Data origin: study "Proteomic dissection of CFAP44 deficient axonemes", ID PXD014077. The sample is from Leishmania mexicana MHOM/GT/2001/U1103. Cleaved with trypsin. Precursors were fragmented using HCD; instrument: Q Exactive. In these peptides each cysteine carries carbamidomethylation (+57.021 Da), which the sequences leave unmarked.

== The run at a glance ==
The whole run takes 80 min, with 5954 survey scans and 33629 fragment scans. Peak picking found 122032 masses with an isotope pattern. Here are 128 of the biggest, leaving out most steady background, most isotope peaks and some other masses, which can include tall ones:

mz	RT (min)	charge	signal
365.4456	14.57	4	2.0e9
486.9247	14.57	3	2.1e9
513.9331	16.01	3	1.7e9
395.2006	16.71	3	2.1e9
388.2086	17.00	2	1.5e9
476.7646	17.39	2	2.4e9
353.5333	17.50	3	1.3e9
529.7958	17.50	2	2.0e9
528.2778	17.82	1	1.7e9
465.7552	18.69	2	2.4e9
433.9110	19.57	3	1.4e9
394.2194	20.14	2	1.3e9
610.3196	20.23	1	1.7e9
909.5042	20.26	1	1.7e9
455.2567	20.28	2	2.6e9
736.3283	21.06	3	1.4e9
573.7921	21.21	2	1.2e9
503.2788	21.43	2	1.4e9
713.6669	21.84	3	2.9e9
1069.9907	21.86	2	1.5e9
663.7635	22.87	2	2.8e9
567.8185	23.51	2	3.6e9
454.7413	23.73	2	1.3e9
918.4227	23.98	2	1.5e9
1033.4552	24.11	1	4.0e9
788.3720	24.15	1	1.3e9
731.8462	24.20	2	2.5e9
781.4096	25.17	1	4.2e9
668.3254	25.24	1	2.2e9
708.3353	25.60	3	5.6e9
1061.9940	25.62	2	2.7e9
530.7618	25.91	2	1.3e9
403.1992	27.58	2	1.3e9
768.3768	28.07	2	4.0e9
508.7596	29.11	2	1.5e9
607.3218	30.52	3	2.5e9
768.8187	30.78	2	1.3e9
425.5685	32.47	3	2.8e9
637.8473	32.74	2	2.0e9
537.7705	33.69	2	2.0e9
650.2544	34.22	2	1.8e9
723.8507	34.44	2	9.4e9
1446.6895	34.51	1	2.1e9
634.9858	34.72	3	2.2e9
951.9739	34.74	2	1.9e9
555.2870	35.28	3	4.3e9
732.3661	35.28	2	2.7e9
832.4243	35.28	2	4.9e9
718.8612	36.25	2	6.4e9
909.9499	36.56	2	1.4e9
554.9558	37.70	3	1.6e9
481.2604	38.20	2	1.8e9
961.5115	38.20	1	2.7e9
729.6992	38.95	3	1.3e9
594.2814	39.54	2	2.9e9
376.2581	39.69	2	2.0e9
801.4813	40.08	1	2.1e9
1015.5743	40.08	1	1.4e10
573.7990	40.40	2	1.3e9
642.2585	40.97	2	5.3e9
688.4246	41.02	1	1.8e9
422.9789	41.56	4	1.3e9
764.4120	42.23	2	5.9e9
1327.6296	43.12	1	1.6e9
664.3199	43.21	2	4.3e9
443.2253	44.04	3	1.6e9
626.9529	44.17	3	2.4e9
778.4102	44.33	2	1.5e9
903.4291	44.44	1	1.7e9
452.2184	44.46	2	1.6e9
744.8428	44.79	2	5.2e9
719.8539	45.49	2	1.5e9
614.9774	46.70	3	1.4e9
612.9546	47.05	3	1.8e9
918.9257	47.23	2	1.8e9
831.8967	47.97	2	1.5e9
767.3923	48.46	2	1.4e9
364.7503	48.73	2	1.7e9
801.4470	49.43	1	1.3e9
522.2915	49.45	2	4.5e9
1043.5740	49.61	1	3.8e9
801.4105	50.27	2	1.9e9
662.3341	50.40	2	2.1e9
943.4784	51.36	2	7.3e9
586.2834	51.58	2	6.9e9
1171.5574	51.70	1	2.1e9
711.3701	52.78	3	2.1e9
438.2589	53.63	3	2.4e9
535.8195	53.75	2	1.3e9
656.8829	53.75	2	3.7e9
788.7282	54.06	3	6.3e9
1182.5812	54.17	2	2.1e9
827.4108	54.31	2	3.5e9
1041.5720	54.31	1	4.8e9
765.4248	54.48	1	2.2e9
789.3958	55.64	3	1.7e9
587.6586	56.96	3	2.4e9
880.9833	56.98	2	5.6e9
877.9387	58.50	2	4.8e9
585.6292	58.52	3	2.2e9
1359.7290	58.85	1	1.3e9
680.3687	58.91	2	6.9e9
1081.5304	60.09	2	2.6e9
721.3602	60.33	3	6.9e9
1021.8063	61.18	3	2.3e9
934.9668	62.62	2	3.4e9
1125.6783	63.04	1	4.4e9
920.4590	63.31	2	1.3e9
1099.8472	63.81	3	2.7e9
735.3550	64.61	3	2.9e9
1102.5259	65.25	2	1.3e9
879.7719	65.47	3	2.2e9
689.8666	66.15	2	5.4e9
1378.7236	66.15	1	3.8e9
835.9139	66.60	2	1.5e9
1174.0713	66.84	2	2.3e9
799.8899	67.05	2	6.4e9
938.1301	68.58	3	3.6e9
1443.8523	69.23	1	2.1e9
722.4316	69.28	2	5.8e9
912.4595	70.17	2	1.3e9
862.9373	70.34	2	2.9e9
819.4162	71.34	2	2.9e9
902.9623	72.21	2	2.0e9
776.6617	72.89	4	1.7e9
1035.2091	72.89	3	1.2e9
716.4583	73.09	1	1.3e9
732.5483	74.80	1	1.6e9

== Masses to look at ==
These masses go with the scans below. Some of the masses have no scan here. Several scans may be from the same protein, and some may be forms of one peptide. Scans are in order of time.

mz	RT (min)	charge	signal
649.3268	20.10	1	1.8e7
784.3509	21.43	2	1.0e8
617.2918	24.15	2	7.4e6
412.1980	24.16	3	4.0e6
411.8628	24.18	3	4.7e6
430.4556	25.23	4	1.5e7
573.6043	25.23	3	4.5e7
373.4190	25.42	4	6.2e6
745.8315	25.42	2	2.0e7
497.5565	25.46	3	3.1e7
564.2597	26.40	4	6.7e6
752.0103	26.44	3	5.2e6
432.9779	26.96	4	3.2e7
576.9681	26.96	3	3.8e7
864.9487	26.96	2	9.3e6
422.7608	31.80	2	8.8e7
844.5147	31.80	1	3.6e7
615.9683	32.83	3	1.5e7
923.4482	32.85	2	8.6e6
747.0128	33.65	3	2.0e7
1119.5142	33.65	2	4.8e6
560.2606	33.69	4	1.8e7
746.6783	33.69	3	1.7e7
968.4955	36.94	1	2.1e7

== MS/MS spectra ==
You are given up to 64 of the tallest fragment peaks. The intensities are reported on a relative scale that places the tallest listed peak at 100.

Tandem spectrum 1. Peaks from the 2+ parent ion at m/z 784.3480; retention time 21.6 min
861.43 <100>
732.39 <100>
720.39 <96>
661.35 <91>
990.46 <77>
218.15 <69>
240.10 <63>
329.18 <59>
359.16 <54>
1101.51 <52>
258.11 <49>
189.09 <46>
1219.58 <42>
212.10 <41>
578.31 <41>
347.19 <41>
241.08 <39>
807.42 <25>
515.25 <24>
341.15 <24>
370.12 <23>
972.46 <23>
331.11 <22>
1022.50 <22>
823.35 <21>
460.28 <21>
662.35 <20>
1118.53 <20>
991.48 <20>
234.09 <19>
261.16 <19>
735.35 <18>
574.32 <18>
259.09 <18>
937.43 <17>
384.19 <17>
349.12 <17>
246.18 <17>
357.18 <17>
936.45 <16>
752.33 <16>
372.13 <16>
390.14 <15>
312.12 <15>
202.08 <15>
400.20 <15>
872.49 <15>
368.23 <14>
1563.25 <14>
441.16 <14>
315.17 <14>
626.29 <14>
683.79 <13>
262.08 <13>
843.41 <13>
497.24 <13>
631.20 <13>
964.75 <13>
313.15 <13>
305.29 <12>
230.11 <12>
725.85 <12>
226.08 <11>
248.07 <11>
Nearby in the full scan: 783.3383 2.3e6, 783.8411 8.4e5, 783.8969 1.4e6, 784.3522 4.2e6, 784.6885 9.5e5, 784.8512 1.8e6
Top hit: TSCTQEEASNLEAK
Chance of being right: 99%
Labelled peaks:
y8 861.43
y7 732.39
y6 661.35
y9 990.46
y2 218.15
internal QE-H2O 240.10
y3-H2O 329.18
internal TQE 359.16
y10-NH3 1101.51
internal QE 258.11
b2 189.09
y11 1219.58
internal TQ-H2O 212.10
y3 347.19
internal EE-H2O 241.08
internal TQE-H2O 341.15
y9-H2O 972.46
b3-H2O 331.11
y4 460.28
y10 1118.53
internal CT-CO 234.09
y5 574.32
internal EE 259.09
b3 349.12
internal NLE 357.18
internal SN 202.08
internal SNL 315.17
internal CT 262.08
y8-H2O 843.41
internal TQ 230.11
internal SC 248.07

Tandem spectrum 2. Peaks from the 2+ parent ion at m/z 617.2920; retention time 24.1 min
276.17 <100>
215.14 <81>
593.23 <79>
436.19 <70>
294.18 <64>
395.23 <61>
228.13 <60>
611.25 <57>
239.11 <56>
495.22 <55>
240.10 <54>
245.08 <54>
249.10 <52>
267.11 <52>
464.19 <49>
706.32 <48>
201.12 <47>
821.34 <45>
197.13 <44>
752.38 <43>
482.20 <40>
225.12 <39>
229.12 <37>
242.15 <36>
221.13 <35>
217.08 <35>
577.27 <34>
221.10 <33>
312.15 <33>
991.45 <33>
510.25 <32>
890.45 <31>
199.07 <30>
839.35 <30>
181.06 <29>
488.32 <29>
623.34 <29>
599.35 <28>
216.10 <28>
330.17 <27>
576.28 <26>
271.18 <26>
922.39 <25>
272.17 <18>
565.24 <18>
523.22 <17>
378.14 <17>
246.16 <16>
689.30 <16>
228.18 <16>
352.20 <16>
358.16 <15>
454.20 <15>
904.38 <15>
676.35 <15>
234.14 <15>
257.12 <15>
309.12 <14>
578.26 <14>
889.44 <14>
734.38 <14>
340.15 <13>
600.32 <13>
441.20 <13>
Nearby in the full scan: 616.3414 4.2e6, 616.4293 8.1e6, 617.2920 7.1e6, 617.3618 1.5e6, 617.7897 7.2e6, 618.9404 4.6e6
Top hit: ESQHELDTFK
Chance of being right: 99%
Labelled peaks:
b5-H2O 593.23
y2 294.18
y3 395.23
b5 611.25
internal HELD 495.22
b4-H2O 464.19
b6-H2O 706.32
b7-H2O 821.34
y6 752.38
b4 482.20
b2 217.08
internal LDT-H2O 312.15
y4 510.25
b2-H2O 199.07
b7 839.35
y5 623.34
internal LDT 330.17
b8-H2O 922.39
internal ELD 358.16
a4 454.20
y7 889.44
y6-H2O 734.38
internal ELD-H2O 340.15

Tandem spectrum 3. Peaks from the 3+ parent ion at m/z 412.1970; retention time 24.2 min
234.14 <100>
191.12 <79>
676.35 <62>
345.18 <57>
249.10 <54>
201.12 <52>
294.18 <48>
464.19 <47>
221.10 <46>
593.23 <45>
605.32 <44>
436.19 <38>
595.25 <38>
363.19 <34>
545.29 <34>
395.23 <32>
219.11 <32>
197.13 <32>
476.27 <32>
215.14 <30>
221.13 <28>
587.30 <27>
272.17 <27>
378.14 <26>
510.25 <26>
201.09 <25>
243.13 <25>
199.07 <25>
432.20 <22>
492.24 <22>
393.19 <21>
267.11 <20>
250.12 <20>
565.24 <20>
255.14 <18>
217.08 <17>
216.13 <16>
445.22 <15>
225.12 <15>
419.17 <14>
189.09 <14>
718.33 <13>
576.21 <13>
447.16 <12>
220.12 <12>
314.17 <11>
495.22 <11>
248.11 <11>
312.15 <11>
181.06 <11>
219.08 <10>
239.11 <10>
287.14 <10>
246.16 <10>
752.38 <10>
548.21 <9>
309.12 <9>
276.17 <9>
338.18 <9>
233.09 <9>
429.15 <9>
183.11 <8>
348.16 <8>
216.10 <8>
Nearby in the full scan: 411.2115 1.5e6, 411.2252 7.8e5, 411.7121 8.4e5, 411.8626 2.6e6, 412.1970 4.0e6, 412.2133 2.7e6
Top hit: ESQHELDTFK via the M+1 peak
Chance of being right: 99%
Labelled peaks:
y2 294.18
b4-H2O 464.19
b5-H2O 593.23
y3 395.23
y4 510.25
b2-H2O 199.07
y4-H2O 492.24
b2 217.08
y7^2 445.22
a2 189.09
internal HELD 495.22
y6 752.38
y2-H2O 276.17
b4-NH3^2 233.09

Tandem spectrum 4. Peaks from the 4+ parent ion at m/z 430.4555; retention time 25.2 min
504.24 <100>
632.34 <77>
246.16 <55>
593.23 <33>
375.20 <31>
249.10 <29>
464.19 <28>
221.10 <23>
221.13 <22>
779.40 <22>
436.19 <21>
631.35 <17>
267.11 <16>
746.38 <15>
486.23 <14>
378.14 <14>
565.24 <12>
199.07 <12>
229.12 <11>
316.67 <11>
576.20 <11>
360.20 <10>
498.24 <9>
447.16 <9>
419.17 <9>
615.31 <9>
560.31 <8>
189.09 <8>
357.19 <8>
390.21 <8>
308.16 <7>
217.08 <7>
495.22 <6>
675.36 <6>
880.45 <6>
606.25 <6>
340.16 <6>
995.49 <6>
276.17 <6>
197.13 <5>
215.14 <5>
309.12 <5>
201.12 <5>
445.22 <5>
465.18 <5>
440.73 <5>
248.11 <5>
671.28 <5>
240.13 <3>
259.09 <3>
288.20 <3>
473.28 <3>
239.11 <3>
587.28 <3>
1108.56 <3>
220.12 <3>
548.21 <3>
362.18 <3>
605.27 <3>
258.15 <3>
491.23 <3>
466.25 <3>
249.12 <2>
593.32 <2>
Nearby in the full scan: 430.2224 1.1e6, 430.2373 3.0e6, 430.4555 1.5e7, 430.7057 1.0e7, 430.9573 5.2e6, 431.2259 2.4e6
Relative to scan 2, the neutral mass is about 485.22 Da heavier. Recurring here: scan 2's b2. Shifted by that mass: that scan's y2 to 779.40 (y6 here), y3 to 880.45 (y7 here), y4 to 995.49 (y8 here), y5 to 1108.56 (y9 here).
Top hit: ESQHELDTFKEEAR
Chance of being right: 99%
Labelled peaks:
y4 504.24
y5 632.34
y2 246.16
b5-H2O 593.23
y3 375.20
internal HE-H2O 249.10
b4-H2O 464.19
internal TF-CO 221.13
y6 779.40
internal HE 267.11
y4-H2O 486.23
b2-H2O 199.07
internal LD 229.12
y5^2 316.67
y8^2 498.24
y5-NH3 615.31
a2 189.09
y3-H2O 357.19
y6^2 390.21
y5-NH3^2 308.16
b2 217.08
internal HELD 495.22
y7 880.45
y8 995.49
internal FK 276.17
internal LD-CO 201.12
y7^2 440.73
internal KE-H2O 240.13
internal EE 259.09
internal HE-CO 239.11
y9 1108.56
internal KE 258.15
internal TF 249.12

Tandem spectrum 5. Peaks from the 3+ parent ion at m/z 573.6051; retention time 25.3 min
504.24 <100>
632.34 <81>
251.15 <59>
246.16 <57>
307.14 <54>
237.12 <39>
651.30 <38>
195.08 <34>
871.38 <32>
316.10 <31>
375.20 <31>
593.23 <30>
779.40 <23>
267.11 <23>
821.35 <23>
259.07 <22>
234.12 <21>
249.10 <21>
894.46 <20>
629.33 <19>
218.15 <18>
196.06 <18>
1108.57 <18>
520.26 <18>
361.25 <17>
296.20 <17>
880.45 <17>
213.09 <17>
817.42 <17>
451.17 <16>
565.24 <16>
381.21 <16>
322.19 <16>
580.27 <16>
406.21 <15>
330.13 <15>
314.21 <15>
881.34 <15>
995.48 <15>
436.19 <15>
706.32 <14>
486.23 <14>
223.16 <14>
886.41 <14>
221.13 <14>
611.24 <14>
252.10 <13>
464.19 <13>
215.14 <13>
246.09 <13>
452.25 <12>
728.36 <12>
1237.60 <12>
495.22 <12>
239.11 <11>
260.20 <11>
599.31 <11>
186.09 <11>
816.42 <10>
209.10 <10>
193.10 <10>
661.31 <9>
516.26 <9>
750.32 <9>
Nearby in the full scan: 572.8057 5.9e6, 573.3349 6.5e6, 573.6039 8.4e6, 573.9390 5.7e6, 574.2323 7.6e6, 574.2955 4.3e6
Same neutral mass as scan 4, in a different charge state and at about the same time. Shared peaks include that scan's y2, y3, y4, y5, y6, y7, y8 and y9.
Top hit: ESQHELDTFKEEAR
Chance of being right: 99%
Labelled peaks:
y4 504.24
y5 632.34
y2 246.16
y3 375.20
b5-H2O 593.23
y6 779.40
b7-H2O 821.35
y9 1108.57
y7 880.45
internal EEA 330.13
y8 995.48
b6-H2O 706.32
y4-H2O 486.23
b5 611.24
b4-H2O 464.19
y10 1237.60
internal HELD 495.22

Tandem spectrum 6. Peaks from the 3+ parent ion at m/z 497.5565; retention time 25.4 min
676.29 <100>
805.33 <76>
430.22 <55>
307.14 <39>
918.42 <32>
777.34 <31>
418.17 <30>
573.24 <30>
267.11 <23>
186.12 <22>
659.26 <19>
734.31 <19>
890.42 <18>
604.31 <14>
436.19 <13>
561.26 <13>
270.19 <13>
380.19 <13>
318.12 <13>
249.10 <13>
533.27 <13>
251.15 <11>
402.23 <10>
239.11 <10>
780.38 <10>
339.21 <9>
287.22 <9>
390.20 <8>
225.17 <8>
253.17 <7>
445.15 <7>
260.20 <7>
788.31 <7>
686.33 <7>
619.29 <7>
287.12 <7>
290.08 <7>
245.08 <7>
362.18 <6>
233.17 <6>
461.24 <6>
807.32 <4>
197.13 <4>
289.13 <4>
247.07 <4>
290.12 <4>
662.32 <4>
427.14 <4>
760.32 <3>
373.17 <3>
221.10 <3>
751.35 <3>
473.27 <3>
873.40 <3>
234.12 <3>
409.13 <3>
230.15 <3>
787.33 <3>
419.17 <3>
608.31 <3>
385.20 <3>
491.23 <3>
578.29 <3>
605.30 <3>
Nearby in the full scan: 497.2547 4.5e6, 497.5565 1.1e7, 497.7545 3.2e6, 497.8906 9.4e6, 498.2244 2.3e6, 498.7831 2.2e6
Top hit: RLCMDELHECK
Chance of being right: 99%
Labelled peaks:
b5 676.29
b6 805.33
b3 430.22
y2 307.14
b7 918.42
a6 777.34
y3-H2O 418.17
y4 573.24
internal HE 267.11
b5-NH3 659.26
a7 890.42
y3 436.19
b4 561.26
b2 270.19
internal ELH 380.19
internal HE-H2O 249.10
a4 533.27
internal LH 251.15
a3 402.23
internal HE-CO 239.11
b2-NH3 253.17
b6-NH3 788.31
y5 686.33
y4^2 287.12
internal EC 290.08
internal DE 245.08
internal ELH-H2O 362.18
y2-H2O 289.13
internal MD 247.07
y2-NH3 290.12
internal HEC 427.14
internal HEC-H2O 409.13
b6-H2O 787.33

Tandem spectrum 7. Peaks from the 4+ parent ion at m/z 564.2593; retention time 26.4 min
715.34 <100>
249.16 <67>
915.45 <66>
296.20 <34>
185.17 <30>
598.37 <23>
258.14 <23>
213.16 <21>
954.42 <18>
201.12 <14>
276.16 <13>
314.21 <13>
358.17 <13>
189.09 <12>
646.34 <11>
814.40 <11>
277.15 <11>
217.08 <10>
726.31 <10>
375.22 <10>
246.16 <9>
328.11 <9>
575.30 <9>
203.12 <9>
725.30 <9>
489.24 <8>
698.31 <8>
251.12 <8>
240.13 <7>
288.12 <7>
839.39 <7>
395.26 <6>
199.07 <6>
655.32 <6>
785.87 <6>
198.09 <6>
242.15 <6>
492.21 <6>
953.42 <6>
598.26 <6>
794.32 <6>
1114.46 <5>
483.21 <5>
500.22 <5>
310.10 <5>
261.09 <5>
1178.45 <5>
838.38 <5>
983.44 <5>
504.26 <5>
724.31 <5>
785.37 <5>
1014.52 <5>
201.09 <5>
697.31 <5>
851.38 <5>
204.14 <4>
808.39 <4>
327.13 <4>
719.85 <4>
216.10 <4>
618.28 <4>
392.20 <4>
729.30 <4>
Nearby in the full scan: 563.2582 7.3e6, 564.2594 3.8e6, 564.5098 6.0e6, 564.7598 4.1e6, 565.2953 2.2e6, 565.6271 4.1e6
Top hit: YLQSEMESM(+15.99)RAEHAAEVEK
Chance of being right: 45%
Competing matches: YLQSEM(+15.99)ESMRAEHAAEVEK (prob. 40%)
The doubt is over which residue is modified.
Labelled peaks (top candidate):
a2 249.16
y2-H2O 258.14
y2 276.16
y6 646.34
b2 277.15
y3 375.22
y5 575.30
y4 504.26
y7^2 392.20
Likely co-fragmented peptide: IVTVPENEAR (2+, m/z 564.31): b2 213.16, y2 246.16, b3 314.21, y4 489.24, y5 618.28, y6 715.34, y7 814.40, y8 915.45, y9 1014.52

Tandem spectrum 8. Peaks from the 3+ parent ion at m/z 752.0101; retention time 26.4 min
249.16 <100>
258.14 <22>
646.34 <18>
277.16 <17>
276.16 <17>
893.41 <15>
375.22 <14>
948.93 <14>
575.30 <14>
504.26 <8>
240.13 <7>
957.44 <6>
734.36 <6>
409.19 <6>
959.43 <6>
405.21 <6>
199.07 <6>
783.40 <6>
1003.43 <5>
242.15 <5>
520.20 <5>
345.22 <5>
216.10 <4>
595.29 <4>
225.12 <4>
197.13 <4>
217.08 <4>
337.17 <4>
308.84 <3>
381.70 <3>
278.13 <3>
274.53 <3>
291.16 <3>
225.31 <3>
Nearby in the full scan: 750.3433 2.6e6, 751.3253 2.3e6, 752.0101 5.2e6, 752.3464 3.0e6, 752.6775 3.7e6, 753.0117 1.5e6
Top hit: YLQSEM(+15.99)ESMRAEHAAEVEK
Chance of being right: 50%
Competing matches: YLQSEMESM(+15.99)RAEHAAEVEK (prob. 40%)
The doubt is over which residue is modified.
Labelled peaks (top candidate):
a2 249.16
y2-H2O 258.14
y6 646.34
b2 277.16
y2 276.16
y3 375.22
y5 575.30
y4 504.26
internal AEHA 409.19
b3 405.21
internal SE-H2O 199.07
y7 783.40
internal LQ 242.15
internal QS 216.10
internal SE 217.08

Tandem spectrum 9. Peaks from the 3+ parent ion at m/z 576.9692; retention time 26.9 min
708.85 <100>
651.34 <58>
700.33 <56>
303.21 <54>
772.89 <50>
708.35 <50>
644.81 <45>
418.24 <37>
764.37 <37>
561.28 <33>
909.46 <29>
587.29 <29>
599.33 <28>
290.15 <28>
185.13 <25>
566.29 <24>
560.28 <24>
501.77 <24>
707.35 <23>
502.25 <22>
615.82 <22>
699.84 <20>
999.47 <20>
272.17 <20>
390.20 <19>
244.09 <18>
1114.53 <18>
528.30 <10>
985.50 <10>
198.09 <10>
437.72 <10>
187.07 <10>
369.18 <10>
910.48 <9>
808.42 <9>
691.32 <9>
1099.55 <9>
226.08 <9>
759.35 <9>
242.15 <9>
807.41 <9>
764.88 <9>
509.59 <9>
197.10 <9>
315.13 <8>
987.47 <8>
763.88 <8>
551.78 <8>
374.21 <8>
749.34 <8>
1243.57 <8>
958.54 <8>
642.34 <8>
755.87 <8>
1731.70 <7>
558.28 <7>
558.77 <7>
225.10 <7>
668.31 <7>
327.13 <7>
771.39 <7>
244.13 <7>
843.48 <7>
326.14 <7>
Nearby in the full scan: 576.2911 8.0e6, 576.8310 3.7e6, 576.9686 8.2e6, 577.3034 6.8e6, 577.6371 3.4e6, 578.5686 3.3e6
Top hit: ALQDAVEGREIEDRK
Chance of being right: 99%
Labelled peaks:
y12^2 708.85
y11^2 651.34
y2 303.21
y13^2 772.89
y3 418.24
y13-NH3^2 764.37
b2 185.13
y9^2 566.29
y8^2 501.77
y10^2 615.82
y8-NH3 985.50
internal QDA 315.13
y13-H2O^2 763.88
y11-H2O^2 642.34
y6-H2O 771.39

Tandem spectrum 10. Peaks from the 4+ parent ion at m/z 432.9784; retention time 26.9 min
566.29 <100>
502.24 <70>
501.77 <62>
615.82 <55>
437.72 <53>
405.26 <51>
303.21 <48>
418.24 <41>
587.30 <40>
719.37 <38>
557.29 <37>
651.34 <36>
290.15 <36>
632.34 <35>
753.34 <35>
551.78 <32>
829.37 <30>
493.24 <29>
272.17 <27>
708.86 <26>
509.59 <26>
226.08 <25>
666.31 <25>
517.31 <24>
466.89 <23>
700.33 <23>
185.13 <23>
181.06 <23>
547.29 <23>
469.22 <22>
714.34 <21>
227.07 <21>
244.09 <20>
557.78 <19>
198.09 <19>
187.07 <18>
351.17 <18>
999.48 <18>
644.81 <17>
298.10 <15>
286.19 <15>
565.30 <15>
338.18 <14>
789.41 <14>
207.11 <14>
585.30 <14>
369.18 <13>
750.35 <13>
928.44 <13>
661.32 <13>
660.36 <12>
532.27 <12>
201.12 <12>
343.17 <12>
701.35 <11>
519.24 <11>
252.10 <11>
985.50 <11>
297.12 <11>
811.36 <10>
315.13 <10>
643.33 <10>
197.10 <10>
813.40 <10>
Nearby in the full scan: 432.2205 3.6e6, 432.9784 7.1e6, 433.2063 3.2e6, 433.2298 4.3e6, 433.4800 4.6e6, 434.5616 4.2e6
Same neutral mass as scan 9, at another charge and at about the same time. Shared peaks include scan 9's b2, y2, y3, y8^2, y9^2, y10^2, y11^2 and y12^2.
Top hit: ALQDAVEGREIEDRK
Chance of being right: 99%
Labelled peaks:
y9^2 566.29
y8^2 501.77
y10^2 615.82
y2 303.21
y3 418.24
y9-H2O^2 557.29
y11^2 651.34
y12^2 708.86
b2 185.13
y4 547.29
y9-NH3^2 557.78
y2-NH3 286.19
y6 789.41
y5 660.36
internal EGR 343.17
y8-NH3 985.50
internal QDA 315.13

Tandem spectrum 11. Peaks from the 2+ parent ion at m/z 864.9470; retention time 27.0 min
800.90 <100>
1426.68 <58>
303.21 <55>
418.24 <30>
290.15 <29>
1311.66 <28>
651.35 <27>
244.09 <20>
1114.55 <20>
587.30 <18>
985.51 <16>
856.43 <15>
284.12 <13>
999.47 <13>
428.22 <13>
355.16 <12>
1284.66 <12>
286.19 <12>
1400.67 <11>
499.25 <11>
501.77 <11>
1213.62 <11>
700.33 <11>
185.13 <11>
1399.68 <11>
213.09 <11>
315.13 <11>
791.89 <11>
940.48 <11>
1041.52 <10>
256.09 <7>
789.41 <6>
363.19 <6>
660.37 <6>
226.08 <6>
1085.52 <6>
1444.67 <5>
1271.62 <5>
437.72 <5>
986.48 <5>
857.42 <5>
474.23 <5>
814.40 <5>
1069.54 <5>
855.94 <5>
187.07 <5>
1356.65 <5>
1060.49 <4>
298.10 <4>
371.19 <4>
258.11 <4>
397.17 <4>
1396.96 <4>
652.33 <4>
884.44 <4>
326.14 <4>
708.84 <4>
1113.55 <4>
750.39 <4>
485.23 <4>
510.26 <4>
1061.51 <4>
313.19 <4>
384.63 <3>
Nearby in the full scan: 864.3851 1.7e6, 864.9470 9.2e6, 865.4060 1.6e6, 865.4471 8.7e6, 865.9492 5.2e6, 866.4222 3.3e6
The same neutral mass as scan 10, at another charge and at about the same time. Shared peaks include that scan's b2, y2, y3, y5, y6, y8^2 and y11^2.
Top hit: ALQDAVEGREIEDRK
Chance of being right: 99%
Labelled peaks:
b13 1426.68
y2 303.21
y3 418.24
b12 1311.66
y11^2 651.35
internal QD 244.09
y9-NH3 1114.55
y8-NH3 985.51
precursor-NH3^2 856.43
b4 428.22
y11-NH3 1284.66
y2-NH3 286.19
b5 499.25
y8^2 501.77
y10-NH3 1213.62
y12-NH3^2 700.33
b2 185.13
y12-NH3 1399.68
internal QDA 315.13
b14^2 791.89
b9 940.48
y6 789.41
y5 660.37
b10 1069.54
precursor-H2O^2 855.94
internal DA 187.07
y9-H2O 1113.55
b3 313.19

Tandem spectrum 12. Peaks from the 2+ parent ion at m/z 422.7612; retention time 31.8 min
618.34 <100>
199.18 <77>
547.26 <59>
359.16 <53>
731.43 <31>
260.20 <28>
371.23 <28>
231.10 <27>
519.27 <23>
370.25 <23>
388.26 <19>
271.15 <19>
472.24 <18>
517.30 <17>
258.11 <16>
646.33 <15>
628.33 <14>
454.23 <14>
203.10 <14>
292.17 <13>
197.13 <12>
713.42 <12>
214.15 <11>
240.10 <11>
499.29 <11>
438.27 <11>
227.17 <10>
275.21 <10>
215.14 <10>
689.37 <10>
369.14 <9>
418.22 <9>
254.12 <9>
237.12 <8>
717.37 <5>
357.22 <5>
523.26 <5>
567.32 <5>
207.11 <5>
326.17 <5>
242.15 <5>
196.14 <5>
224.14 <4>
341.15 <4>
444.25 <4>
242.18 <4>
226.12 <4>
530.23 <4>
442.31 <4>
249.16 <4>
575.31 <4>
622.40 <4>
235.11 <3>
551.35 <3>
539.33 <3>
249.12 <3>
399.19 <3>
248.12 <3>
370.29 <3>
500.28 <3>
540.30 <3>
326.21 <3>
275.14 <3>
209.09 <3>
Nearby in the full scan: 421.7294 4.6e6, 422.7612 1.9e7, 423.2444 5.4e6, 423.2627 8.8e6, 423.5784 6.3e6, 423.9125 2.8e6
Top hit: LLTEQLK
Chance of being right: 98%
Labelled peaks:
y5 618.34
a2 199.18
internal TEQ 359.16
y6 731.43
y2 260.20
y3-NH3 371.23
y3-H2O 370.25
y3 388.26
internal LTEQ 472.24
y4 517.30
y6-H2O 713.42
y4-H2O 499.29
b2 227.17
b5-H2O 567.32
internal TEQ-H2O 341.15
y2-H2O 242.18
Likely co-fragmented peptide: NRFEVALYKK (3+, m/z 423.24): b2 271.15, y2 275.21, b3 418.22, y3 438.27, b4 547.26, y5 622.40, b5 646.33, b6 717.37

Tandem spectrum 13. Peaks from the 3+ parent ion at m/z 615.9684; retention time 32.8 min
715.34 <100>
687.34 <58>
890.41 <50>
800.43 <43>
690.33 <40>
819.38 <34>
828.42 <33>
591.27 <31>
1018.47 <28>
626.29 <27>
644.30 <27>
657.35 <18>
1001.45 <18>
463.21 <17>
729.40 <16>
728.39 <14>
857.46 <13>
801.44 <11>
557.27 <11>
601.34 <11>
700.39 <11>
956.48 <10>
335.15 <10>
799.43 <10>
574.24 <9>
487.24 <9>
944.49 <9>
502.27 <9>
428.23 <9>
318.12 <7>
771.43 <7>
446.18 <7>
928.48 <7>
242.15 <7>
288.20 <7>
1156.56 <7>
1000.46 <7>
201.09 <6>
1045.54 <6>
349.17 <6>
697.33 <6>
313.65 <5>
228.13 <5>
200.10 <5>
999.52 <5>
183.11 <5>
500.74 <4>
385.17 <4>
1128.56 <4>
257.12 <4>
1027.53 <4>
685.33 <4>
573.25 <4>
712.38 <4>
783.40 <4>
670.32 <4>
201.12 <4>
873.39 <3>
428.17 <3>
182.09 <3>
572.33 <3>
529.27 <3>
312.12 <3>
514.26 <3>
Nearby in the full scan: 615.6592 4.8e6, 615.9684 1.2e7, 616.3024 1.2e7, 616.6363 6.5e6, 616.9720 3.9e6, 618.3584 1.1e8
Top hit: REAAESAIQAEVQQCR
Chance of being right: 99%
Labelled peaks:
b7 715.34
a7 687.34
y7 890.41
a8 800.43
y5 690.33
y6 819.38
b8 828.42
y4 591.27
y8 1018.47
b6-H2O 626.29
b6 644.30
y8-NH3 1001.45
y3 463.21
b9 956.48
y2 335.15
y4-NH3 574.24
b4 428.23
y2-NH3 318.12
y3-NH3 446.18
internal IQ 242.15
b11 1156.56
y8-H2O 1000.46
internal EA 201.09
b7-H2O^2 349.17
b7-H2O 697.33
b6-H2O^2 313.65
internal VQ 228.13
internal QA 200.10
a10 999.52
y8-H2O^2 500.74
a11 1128.56
internal QQ 257.12
b10 1027.53
y4-H2O 573.25
y7-NH3 873.39
b10^2 514.26

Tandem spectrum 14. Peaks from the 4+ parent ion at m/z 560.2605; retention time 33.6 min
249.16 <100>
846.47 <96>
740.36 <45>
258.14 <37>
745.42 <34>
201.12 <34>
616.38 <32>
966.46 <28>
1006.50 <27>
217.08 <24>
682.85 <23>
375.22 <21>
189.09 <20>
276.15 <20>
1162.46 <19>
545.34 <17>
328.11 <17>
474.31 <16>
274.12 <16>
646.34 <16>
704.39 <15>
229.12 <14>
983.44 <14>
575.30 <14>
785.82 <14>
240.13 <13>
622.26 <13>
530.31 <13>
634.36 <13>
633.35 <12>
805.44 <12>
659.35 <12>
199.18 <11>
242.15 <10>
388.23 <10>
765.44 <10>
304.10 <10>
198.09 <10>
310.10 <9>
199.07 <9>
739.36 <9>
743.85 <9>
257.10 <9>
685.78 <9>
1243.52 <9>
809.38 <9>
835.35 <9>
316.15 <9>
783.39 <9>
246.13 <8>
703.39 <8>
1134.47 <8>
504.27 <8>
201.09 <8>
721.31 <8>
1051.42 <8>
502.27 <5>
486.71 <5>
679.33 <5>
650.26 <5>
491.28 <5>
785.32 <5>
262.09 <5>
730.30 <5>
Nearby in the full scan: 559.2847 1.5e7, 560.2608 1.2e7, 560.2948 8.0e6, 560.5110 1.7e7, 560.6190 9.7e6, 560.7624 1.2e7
Top hit: YLQSEMESMRAEHAAEVEK
Chance of being right: 99%
Labelled peaks:
a2 249.16
y2-H2O 258.14
y9-NH3 966.46
y3 375.22
y2 276.15
y6 646.34
y5 575.30
y13^2 743.85
y14^2 809.38
y7 783.39
y4 504.27
y12^2 679.33
Likely co-fragmented peptide: ICTEAASIVR (2+, m/z 560.30): b2 274.12, y4 474.31, y5 545.34, y6 616.38, y7 745.42, y8 846.47, y9 1006.50

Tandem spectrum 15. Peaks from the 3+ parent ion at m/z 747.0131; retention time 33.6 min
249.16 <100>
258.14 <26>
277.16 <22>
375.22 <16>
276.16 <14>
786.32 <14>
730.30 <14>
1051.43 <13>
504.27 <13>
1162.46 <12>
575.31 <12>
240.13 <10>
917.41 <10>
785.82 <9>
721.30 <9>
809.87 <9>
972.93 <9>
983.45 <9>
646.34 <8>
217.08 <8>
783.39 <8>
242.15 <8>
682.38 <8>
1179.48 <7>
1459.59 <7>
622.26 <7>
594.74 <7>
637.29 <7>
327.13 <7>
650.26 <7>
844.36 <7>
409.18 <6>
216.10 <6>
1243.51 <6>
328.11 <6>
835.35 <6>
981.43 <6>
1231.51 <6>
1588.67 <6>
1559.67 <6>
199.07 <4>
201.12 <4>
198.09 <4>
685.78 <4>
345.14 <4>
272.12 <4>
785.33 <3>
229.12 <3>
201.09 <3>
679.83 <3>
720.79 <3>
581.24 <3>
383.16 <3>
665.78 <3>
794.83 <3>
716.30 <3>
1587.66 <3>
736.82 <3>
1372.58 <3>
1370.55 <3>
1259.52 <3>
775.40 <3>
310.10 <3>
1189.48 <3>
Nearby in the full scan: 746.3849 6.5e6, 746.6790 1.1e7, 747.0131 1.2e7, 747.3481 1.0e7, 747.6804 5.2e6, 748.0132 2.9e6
Top hit: YLQSEMESMRAEHAAEVEK via the M+1 peak
Chance of being right: 90%
Labelled peaks:
a2 249.16
y2-H2O 258.14
b2 277.16
y3 375.22
y2 276.16
y4 504.27
y5 575.31
y16^2 917.41
b17-H2O^2 972.93
y6 646.34
internal SE 217.08
y7 783.39
internal LQ 242.15
internal QSE-H2O 327.13
internal AEHA 409.18
internal QS 216.10
y17^2 981.43
internal SE-H2O 199.07
internal EV-CO 201.12
internal QS-H2O 198.09
internal QSE 345.14
internal AAE 272.12
internal EV 229.12
internal AE 201.09

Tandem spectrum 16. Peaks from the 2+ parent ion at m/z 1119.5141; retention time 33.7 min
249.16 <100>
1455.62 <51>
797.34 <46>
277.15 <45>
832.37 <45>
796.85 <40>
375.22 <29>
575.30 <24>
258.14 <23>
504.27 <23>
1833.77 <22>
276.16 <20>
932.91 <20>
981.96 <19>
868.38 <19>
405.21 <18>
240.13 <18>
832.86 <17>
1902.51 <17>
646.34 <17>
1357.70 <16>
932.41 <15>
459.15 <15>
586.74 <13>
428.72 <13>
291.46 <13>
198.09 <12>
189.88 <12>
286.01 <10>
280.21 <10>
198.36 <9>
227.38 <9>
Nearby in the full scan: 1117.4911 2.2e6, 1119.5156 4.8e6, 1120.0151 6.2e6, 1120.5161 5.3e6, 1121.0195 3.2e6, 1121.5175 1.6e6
Same neutral mass as scan 14, in a different charge state and at about the same time. The peaks in common include scan 14's y2, y3, y4, y5 and y6.
Top hit: YLQSEMESMRAEHAAEVEK
Chance of being right: 90%
Labelled peaks:
a2 249.16
b12 1455.62
b2 277.15
b14^2 832.37
b13^2 796.85
y3 375.22
y5 575.30
y2-H2O 258.14
y4 504.27
y2 276.16
b17^2 981.96
b3 405.21
y6 646.34
b16^2 932.41

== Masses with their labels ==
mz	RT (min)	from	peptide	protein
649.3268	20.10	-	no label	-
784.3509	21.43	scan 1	TSCTQEEASNLEAK	Paraflagellar rod component par4 (E9AKA8)
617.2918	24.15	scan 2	ESQHELDTFK	Paraflagellar rod component par4 (E9AKA8)
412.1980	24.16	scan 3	ESQHELDTFK via the M+1 peak	Paraflagellar rod component par4 (E9AKA8)
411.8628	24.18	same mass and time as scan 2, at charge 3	ESQHELDTFK	Paraflagellar rod component par4 (E9AKA8)
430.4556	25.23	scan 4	ESQHELDTFKEEAR	Paraflagellar rod component par4 (E9AKA8)
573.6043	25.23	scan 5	ESQHELDTFKEEAR	Paraflagellar rod component par4 (E9AKA8)
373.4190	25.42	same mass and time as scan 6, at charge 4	RLCMDELHECK	Paraflagellar rod component par4 (E9AKA8)
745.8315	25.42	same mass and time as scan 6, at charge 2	RLCMDELHECK	Paraflagellar rod component par4 (E9AKA8)
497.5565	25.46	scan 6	RLCMDELHECK	Paraflagellar rod component par4 (E9AKA8)
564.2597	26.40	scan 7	YLQSEMESM(+15.99)RAEHAAEVEK (site uncertain)	Paraflagellar rod component par4 (E9AKA8)
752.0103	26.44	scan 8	YLQSEM(+15.99)ESMRAEHAAEVEK (site uncertain)	Paraflagellar rod component par4 (E9AKA8)
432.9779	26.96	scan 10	ALQDAVEGREIEDRK	Paraflagellar rod component par4 (E9AKA8)
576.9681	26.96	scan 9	ALQDAVEGREIEDRK	Paraflagellar rod component par4 (E9AKA8)
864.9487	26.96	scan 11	ALQDAVEGREIEDRK	Paraflagellar rod component par4 (E9AKA8)
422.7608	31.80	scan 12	LLTEQLK	Paraflagellar rod component par4 (E9AKA8)
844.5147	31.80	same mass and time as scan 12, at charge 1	LLTEQLK	Paraflagellar rod component par4 (E9AKA8)
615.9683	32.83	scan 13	REAAESAIQAEVQQCR	Paraflagellar rod component par4 (E9AKA8)
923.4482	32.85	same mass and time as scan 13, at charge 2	REAAESAIQAEVQQCR	Paraflagellar rod component par4 (E9AKA8)
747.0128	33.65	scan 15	YLQSEMESMRAEHAAEVEK via the M+1 peak	Paraflagellar rod component par4 (E9AKA8)
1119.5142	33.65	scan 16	YLQSEMESMRAEHAAEVEK	Paraflagellar rod component par4 (E9AKA8)
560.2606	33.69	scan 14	YLQSEMESMRAEHAAEVEK	Paraflagellar rod component par4 (E9AKA8)
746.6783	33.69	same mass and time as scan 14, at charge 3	YLQSEMESMRAEHAAEVEK	Paraflagellar rod component par4 (E9AKA8)
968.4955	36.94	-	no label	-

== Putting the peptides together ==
- Scans 1, 2, 3, 4, 5, 6, 7, 8, 9, 10, 11, 12, 13, 14, 15 and 16: 8 peptides of Paraflagellar rod component par4 (LMXM_05_0040, E9AKA8). These scans cover residues 208-222, 252-265, 268-281, 285-302 and 307-341 of its 581 residues.